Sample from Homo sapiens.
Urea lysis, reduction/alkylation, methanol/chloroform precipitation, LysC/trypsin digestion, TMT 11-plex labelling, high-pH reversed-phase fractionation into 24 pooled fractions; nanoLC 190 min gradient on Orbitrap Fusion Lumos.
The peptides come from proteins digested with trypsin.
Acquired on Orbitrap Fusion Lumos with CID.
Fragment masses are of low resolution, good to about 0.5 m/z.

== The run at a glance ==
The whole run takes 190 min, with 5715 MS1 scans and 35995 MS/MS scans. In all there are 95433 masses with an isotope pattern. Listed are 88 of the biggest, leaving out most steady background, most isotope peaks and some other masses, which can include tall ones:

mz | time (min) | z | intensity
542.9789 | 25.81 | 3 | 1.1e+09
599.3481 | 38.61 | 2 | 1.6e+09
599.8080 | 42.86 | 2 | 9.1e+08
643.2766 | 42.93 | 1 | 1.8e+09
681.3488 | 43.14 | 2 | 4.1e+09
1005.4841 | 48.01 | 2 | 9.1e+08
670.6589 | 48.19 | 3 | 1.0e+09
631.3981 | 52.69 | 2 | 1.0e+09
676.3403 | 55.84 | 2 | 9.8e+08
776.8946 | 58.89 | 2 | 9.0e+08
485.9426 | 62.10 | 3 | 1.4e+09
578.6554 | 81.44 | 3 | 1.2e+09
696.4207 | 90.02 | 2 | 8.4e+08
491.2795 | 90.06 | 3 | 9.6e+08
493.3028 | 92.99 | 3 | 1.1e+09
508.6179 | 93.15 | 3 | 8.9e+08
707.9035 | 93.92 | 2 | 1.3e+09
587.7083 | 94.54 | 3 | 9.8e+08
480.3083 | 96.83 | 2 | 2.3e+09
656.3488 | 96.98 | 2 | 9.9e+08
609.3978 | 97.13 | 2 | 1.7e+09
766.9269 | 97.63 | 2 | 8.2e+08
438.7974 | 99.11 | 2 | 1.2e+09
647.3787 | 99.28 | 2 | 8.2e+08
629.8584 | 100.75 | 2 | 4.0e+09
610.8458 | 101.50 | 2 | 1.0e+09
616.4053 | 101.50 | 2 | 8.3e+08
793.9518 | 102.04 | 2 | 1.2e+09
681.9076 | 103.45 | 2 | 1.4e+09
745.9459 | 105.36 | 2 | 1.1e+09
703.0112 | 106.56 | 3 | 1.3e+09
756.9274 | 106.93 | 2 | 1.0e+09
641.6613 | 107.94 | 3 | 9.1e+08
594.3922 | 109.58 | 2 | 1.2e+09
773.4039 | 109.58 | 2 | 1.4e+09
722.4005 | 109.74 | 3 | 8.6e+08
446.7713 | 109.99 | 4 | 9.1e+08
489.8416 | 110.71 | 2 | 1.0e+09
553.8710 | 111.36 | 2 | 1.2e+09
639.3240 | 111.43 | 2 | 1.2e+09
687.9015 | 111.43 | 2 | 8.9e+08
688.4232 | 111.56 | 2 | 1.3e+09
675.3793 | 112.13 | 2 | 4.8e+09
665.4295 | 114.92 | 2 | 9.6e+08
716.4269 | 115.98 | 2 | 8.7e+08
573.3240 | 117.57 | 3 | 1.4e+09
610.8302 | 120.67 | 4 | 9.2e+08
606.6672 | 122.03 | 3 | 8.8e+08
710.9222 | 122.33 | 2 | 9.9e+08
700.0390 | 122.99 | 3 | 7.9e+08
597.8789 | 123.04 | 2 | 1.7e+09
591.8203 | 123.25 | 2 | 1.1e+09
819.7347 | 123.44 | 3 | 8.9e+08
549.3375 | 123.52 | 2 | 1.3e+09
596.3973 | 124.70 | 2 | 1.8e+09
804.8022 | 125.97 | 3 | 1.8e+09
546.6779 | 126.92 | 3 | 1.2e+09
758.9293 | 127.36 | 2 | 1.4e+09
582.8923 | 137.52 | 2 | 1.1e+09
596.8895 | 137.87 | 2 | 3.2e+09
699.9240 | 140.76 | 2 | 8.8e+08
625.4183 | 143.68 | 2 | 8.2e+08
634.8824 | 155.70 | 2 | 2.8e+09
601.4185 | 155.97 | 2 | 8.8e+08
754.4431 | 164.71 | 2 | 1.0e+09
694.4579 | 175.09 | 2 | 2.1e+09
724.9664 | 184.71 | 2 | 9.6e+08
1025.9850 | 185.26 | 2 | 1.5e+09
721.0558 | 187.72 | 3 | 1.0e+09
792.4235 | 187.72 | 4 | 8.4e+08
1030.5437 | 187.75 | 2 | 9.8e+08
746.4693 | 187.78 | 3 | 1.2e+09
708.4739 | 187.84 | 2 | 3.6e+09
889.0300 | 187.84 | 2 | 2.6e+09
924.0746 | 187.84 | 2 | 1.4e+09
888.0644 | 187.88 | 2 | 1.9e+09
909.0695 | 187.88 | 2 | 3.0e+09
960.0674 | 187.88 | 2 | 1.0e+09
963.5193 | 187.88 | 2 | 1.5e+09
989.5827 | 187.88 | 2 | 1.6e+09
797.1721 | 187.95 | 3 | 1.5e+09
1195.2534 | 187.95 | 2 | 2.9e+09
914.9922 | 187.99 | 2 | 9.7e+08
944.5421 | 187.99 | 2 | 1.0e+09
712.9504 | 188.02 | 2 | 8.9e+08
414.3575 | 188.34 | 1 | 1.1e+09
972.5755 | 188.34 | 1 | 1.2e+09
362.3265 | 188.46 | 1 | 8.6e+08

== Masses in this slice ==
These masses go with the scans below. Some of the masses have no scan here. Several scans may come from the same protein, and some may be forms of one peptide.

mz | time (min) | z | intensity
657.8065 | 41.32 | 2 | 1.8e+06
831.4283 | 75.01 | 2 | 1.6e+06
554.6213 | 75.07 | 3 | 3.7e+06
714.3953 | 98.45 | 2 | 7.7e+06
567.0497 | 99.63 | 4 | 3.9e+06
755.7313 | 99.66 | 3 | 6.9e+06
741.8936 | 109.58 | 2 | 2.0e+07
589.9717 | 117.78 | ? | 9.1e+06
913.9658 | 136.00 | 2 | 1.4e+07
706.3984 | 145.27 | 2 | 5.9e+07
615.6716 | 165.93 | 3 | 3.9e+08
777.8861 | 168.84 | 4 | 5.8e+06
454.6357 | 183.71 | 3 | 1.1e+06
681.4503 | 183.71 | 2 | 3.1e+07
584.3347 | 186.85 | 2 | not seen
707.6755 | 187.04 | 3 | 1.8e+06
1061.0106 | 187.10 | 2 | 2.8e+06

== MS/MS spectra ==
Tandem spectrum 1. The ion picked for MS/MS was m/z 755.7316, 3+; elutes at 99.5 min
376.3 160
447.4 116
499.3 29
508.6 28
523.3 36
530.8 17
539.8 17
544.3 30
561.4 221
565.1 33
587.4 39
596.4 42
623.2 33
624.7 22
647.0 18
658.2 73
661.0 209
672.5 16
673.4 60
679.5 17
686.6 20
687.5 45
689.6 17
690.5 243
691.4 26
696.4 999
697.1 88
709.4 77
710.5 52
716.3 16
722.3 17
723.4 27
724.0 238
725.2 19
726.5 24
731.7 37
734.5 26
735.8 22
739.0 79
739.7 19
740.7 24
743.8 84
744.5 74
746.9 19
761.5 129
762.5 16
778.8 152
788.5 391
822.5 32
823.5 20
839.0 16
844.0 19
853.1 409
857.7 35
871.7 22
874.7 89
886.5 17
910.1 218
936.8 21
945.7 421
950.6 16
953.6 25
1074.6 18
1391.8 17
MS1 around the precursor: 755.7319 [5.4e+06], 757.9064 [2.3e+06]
Rank 1: (tmt)-PGDHDPETLEAIAENAK(tmt) (prob. 99%)
Assignments:
- 696.4: b11(2+)
- 945.7: y7
- 853.1: b14(2+)
- 788.5: b13(2+)
- 690.5: y4
- 561.4: y3
- 910.1: b15(2+)
- 661.0: b10(2+)
- 376.3: y1
- 761.5: y5
- 447.4: y2
- 874.7: y6
- 743.8: b12-18(2+)
- 709.4: y11(2+)
- 673.4: y4-17
- 687.5: b11-18(2+)
- 596.4: b9(2+)
- 587.4: b9-18(2+)
- 544.3: y3-17
- 499.3: b3
- 691.4: y4 M+1
- 1074.6: y8
- 762.5: y5 M+1

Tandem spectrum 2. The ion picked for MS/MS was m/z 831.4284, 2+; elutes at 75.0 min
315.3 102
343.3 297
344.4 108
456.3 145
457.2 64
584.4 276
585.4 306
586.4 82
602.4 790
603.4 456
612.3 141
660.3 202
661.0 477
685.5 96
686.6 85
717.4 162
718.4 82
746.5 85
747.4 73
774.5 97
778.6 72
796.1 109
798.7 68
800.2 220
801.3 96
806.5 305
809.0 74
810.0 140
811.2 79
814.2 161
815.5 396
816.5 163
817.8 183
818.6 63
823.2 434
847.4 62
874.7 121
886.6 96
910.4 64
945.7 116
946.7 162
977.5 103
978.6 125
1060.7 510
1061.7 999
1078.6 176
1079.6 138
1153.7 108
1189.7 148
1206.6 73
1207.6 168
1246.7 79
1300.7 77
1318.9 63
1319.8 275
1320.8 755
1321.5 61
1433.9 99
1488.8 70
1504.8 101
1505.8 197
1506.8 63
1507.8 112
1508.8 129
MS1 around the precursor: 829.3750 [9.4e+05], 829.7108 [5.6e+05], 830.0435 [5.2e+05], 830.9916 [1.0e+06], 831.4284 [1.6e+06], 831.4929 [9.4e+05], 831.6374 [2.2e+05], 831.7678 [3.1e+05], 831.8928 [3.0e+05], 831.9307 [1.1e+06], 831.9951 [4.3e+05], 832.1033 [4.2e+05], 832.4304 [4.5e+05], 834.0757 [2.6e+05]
Rank 1: (tmt)-LLQTMEDQGNQR (prob. 99%)
Assignments:
- 602.4: y5
- 1060.7: b7
- 585.4: y5-17
- 343.3: b1
- 584.4: b3 or y5-18
- 1319.8: y11
- 660.3: y11(2+)
- 1078.6: y9
- 717.4: y6
- 1189.7: y10-17
- 456.3: b2 or y4-18
- 1079.6: y9 M+1
- 945.7: b6
- 977.5: y8
- 315.3: a1
- 685.5: b4
- 718.4: y6 M+1
- 586.4: y5-17 M+1
- 1206.6: y10
- 798.7: b5-18

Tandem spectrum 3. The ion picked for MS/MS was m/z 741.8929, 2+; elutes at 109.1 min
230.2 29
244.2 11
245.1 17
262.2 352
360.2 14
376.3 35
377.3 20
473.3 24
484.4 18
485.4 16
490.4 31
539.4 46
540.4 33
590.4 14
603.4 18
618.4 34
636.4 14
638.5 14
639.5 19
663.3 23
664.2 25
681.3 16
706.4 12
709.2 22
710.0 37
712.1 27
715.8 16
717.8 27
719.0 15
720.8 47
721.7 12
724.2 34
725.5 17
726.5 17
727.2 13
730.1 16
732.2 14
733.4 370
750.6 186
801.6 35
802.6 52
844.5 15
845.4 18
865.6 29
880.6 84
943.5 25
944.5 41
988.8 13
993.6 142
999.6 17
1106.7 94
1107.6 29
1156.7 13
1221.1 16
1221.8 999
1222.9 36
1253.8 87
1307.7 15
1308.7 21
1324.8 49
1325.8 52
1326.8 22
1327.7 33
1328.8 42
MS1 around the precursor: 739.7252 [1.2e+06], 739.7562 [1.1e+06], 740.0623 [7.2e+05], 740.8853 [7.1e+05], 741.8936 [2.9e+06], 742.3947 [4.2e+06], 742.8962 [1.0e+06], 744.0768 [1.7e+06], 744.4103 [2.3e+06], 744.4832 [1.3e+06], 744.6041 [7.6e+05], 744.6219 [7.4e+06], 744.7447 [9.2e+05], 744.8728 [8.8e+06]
Rank 1: (tmt)-PYQDFIIDSR (prob. 99%)
Assignments:
- 1221.8: b8
- 262.2: y2
- 750.6: y6
- 993.6: y8 or b6
- 1106.7: b7
- 880.6: b5
- 1222.9: b8 M+1
- 618.4: b3
- 1107.6: b7 M+1
- 865.6: y7
- 1308.7: b9
- 377.3: y3

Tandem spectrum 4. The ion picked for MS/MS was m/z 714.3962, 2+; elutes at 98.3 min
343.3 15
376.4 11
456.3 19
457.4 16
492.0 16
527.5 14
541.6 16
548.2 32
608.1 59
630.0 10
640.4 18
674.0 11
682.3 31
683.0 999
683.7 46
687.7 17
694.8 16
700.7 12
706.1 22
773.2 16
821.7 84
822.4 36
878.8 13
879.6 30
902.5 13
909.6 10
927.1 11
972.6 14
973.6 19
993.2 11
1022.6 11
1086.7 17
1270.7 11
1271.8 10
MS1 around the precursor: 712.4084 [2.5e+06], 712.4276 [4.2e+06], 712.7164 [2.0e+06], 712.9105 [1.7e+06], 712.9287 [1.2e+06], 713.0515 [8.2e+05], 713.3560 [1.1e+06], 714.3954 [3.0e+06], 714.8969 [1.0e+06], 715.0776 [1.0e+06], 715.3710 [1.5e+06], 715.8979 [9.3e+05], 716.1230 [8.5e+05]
Rank 1: (tmt)-LLASM(ox)MC(cam)K(tmt) (prob. 45%) / (tmt)-LLASMM(ox)C(cam)K(tmt) (prob. 40%) / something unlisted (prob. 15%)
Same sequence; the site is what is uncertain.
Assignments for the first candidate: no assignments

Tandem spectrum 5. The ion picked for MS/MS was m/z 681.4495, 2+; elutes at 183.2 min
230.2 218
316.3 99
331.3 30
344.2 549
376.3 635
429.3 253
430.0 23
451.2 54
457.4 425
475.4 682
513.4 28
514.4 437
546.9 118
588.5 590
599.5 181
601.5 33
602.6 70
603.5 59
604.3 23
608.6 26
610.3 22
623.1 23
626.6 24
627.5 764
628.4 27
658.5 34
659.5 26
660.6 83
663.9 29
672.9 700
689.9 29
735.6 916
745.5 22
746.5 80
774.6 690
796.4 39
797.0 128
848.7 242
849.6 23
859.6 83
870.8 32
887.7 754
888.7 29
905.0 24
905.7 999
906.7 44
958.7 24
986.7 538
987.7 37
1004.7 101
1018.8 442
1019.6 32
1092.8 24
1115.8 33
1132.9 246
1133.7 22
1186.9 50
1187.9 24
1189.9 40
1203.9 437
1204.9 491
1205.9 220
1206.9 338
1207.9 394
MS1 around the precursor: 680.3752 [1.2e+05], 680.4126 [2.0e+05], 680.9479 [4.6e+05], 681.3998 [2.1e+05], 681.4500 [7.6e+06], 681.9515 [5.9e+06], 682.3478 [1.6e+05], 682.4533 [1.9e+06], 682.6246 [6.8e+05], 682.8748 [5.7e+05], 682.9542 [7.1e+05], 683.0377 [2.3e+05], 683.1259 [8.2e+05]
Rank 1: (tmt)-NLGLFIVK(tmt) (prob. 95%)
Assignments:
- 905.7: y6
- 735.6: y4
- 627.5: b4
- 887.7: b6
- 672.9: precursor-18(2+)
- 774.6: b5
- 475.4: y2
- 376.3: y1
- 588.5: y3
- 344.2: b1
- 986.7: b7
- 1018.8: y7
- 514.4: b3
- 457.4: b2
- 429.3: a2
- 848.7: y5
- 599.5: a4
- 316.3: a1
- 859.6: a6
- 746.5: a5
- 906.7: y6 M+1
- 987.7: b7 M+1
- 1019.6: y7 M+1
- 628.4: b4 M+1
- 958.7: a7
- 849.6: y5 M+1

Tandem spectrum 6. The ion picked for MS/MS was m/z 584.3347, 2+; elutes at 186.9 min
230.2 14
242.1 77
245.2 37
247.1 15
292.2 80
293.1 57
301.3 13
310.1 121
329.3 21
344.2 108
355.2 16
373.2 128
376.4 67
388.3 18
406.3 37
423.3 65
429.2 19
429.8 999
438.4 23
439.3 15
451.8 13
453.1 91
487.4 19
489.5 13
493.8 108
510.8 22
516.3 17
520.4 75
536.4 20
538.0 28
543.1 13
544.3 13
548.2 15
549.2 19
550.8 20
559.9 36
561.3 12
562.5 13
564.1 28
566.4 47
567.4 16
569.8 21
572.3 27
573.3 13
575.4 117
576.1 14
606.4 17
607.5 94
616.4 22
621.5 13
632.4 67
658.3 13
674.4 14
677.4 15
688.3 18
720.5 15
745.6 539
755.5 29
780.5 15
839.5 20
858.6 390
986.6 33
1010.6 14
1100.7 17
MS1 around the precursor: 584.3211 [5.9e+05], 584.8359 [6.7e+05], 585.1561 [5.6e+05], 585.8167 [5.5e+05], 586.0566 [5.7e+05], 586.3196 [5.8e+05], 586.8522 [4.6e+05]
Rank 1: (tmt)-ASPFLLQY (prob. 99%)
Assignments:
- 745.6: b5
- 858.6: b6
- 310.1: y2
- 575.4: precursor-18(2+)
- 292.2: y2-18
- 632.4: b4
- 423.3: y3
- 406.3: y3-17
- 986.6: b7
- 536.4: y4

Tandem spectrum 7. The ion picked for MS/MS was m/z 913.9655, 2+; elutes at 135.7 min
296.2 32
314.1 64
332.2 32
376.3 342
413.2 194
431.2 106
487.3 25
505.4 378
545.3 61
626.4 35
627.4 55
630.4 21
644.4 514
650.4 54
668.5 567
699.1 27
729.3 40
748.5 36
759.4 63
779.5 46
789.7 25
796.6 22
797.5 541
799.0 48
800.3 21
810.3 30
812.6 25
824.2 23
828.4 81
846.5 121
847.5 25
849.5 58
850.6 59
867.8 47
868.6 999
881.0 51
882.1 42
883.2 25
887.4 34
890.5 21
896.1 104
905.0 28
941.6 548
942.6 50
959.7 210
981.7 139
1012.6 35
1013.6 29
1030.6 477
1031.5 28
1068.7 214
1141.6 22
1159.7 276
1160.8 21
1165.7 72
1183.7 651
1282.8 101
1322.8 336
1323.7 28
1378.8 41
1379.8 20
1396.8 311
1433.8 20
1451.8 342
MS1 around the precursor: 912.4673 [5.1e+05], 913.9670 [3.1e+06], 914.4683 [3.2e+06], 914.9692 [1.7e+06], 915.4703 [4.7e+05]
Rank 1: (ac)-STTVNVDSLAEYEK(tmt) (prob. 99%)
Assignments:
- 868.6: y5
- 1183.7: y8
- 668.5: y3
- 941.6: b9-18
- 797.5: y4
- 644.4: b6
- 1030.6: b10
- 505.4: y2
- 1451.8: b13
- 376.3: y1
- 1322.8: b12
- 1396.8: y10
- 1159.7: b11
- 1068.7: y7
- 959.7: b9
- 413.2: b4-18
- 981.7: y6
- 846.5: b8
- 431.2: b4
- 1282.8: y9
- 828.4: b8-18
- 1165.7: y8-18
- 759.4: b7
- 545.3: b5
- 850.6: y5-18
- 849.5: y13(2+)
- 627.4: b6-17
- 650.4: y3-18
- 779.5: y4-18
- 1378.8: y10-18
- 748.5: y11(2+)
- 1012.6: b10-18
- 626.4: b6-18
- 332.2: b3
- 1323.7: b12 M+1
- 1031.5: b10 M+1
- 905.0: precursor-18(2+)
- 699.1: y10(2+)
- 847.5: b8 M+1
- 1141.6: b11-18
- 1160.8: b11 M+1
- 1433.8: b13-18

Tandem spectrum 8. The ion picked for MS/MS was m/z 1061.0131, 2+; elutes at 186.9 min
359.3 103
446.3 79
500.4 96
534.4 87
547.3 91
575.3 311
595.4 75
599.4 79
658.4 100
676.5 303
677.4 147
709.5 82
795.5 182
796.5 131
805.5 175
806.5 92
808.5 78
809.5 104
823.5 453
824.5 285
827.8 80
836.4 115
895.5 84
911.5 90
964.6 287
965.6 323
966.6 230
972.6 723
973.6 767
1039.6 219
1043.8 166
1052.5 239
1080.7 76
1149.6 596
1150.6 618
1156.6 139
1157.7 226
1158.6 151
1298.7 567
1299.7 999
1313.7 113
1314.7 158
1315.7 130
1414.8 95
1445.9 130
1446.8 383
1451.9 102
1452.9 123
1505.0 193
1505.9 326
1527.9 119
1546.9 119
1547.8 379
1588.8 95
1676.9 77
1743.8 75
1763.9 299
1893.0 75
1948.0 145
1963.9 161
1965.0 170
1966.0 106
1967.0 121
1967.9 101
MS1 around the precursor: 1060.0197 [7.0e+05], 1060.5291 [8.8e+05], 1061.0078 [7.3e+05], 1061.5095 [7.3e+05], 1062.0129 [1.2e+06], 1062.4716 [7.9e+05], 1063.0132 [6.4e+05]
Rank 1: (tmt)-ESETFPNDYTLSFWR (prob. 99%)
Assignments:
- 972.6: y7
- 1149.6: b8
- 1298.7: y10
- 823.5: b5
- 575.3: b3
- 676.5: b4
- 824.5: b5 M+1
- 795.5: a5
- 805.5: b5-18
- 677.4: b4 M+1
- 1445.9: y11
- 1546.9: y12
- 809.5: y6
- 359.3: b1
- 658.4: b4-18
- 806.5: b5-18 M+1
- 547.3: a3
- 446.3: b2
- 1743.8: b13-17
- 595.4: y4

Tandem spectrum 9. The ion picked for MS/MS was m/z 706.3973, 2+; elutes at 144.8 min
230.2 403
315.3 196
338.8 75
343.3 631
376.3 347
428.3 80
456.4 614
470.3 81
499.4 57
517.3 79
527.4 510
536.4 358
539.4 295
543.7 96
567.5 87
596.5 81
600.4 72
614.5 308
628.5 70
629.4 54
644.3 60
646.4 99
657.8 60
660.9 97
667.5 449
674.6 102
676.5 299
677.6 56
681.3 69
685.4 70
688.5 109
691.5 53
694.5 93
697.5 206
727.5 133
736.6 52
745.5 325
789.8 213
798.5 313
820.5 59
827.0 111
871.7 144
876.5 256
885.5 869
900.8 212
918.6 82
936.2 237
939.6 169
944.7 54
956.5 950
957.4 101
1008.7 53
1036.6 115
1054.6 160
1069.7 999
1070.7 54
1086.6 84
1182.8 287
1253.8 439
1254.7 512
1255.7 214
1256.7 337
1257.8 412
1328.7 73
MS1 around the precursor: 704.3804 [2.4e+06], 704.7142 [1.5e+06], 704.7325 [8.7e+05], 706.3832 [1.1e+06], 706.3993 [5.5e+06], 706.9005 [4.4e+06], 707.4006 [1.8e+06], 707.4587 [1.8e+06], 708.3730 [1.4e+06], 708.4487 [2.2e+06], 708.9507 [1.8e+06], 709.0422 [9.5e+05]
Rank 1: (tmt)-LLASMMC(cam)K(tmt) (prob. 99%)
Assignments:
- 1069.7: y7
- 956.5: y6
- 885.5: y5
- 343.3: b1
- 456.4: b2
- 527.4: b3
- 667.5: y3
- 536.4: y2
- 376.3: y1
- 745.5: b5
- 798.5: y4
- 614.5: b4
- 876.5: b6
- 697.5: precursor-18(2+)
- 315.3: a1
- 939.6: y6-17
- 727.5: b5-18
- 1036.6: b7
- 957.4: y6 M+1
- 596.5: b4-18
- 428.3: a2
- 499.4: a3
- 1070.7: y7 M+1
- 1008.7: a7

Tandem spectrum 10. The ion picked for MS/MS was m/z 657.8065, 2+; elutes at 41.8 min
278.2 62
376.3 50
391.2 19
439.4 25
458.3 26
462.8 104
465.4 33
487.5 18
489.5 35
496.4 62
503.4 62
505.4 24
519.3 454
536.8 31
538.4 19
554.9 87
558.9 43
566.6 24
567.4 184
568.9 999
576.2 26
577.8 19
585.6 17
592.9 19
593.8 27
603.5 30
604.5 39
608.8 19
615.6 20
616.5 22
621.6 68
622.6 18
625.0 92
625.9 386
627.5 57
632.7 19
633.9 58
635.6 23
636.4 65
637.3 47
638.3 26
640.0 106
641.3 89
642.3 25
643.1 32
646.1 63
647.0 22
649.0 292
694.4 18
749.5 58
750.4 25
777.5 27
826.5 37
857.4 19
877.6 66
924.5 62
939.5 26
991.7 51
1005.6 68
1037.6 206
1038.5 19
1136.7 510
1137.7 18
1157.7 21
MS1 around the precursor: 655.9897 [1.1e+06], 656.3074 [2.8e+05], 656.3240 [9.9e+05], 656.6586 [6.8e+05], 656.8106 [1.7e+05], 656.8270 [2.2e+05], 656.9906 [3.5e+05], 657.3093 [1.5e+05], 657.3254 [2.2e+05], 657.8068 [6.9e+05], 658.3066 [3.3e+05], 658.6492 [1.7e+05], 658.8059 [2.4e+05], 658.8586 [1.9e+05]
Rank 1: (tmt)-STAC(cam)QM(ox)LVC(cam) (prob. 99%)
Assignments:
- 1136.7: b8
- 649.0: precursor-18(2+)
- 1037.6: b7
- 924.5: b6
- 278.2: y2
- 749.5: a5
- 826.5: y6
- 489.5: b3
- 777.5: b5
- 391.2: y3
- 1038.5: b7 M+1
- 1137.7: b8 M+1

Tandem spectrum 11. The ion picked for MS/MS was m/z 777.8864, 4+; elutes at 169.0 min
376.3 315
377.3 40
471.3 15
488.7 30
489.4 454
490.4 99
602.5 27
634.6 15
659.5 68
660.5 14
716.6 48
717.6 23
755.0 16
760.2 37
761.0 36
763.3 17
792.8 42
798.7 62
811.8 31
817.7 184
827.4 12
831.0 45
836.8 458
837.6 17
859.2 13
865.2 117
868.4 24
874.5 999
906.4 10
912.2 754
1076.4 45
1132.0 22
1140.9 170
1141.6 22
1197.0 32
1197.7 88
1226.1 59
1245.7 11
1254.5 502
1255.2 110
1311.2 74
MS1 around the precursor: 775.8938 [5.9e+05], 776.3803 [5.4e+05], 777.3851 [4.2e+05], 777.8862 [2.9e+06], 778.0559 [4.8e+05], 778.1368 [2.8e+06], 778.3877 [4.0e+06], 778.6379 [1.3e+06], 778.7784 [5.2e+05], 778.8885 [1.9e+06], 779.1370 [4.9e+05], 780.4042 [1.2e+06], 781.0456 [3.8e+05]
Rank 1: (tmt)-C(cam)IEVM(ox)GDGC(cam)LNNEHFEELGGILK(tmt) (prob. 90%)
Assignments:
- 1254.5: b20(2+)
- 489.4: y2
- 376.3: y1
- 1140.9: b17(2+)
- 865.2: y13(2+)
- 490.4: y2 M+1
- 659.5: y4
- 716.6: y5
- 1076.4: b16(2+)
- 377.3: y1 M+1
- 1197.0: b18(2+)
- 602.5: y3
- 717.6: y5 M+1
- 660.5: y4 M+1

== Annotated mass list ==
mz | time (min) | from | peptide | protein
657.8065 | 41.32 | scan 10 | (tmt)-STAC(cam)QM(ox)LVC(cam) | IPO5
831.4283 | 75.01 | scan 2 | (tmt)-LLQTMEDQGNQR | IPO5
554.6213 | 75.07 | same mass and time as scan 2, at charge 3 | (tmt)-LLQTMEDQGNQR | IPO5
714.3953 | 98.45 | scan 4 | (tmt)-LLASM(ox)MC(cam)K(tmt) (site uncertain) | PRPSAP2
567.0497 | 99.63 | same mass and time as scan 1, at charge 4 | (tmt)-PGDHDPETLEAIAENAK(tmt) | TRNT1
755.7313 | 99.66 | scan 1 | (tmt)-PGDHDPETLEAIAENAK(tmt) | TRNT1
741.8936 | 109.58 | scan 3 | (tmt)-PYQDFIIDSR | TRNT1
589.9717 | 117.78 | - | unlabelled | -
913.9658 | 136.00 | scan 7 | (ac)-STTVNVDSLAEYEK(tmt) | PLCG2
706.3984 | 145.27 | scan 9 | (tmt)-LLASMMC(cam)K(tmt) | PRPSAP2
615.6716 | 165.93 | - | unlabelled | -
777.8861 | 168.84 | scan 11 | (tmt)-C(cam)IEVM(ox)GDGC(cam)LNNEHFEELGGILK(tmt) | IPO5
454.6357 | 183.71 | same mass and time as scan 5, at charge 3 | (tmt)-NLGLFIVK(tmt) | TRNT1
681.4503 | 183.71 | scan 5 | (tmt)-NLGLFIVK(tmt) | TRNT1
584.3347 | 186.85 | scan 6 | (tmt)-ASPFLLQY | PRPSAP2 (or a close relative)
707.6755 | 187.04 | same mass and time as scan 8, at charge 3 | (tmt)-ESETFPNDYTLSFWR | PLCG2
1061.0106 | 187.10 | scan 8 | (tmt)-ESETFPNDYTLSFWR | PLCG2

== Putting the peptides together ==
- Scans 1, 3 and 5: 3 peptides of CCA tRNA nucleotidyltransferase 1, mitochondrial (TRNT1, Q96Q11). These scans cover residues 212-228, 321-328 and 345-354 of its 434 residues.
- Scans 2, 10 and 11: 3 peptides of Importin-5 (IPO5, O00410). These scans cover residues 446-457, 679-687 and 776-798 of its 1097 residues.
- Scans 4, 6 and 9: 2 peptides of Phosphoribosyl pyrophosphate synthase-associated protein 2 (PRPSAP2, O60256). These scans cover residues 129-136 and 165-172 of its 369 residues. 1 of the peptides could also come from a close relative.
- Scans 7 and 8: 2 peptides of 1-phosphatidylinositol 4,5-bisphosphate phosphodiesterase gamma-2 (PLCG2, P16885). These scans cover residues 2-15 and 565-579 of its 1265 residues.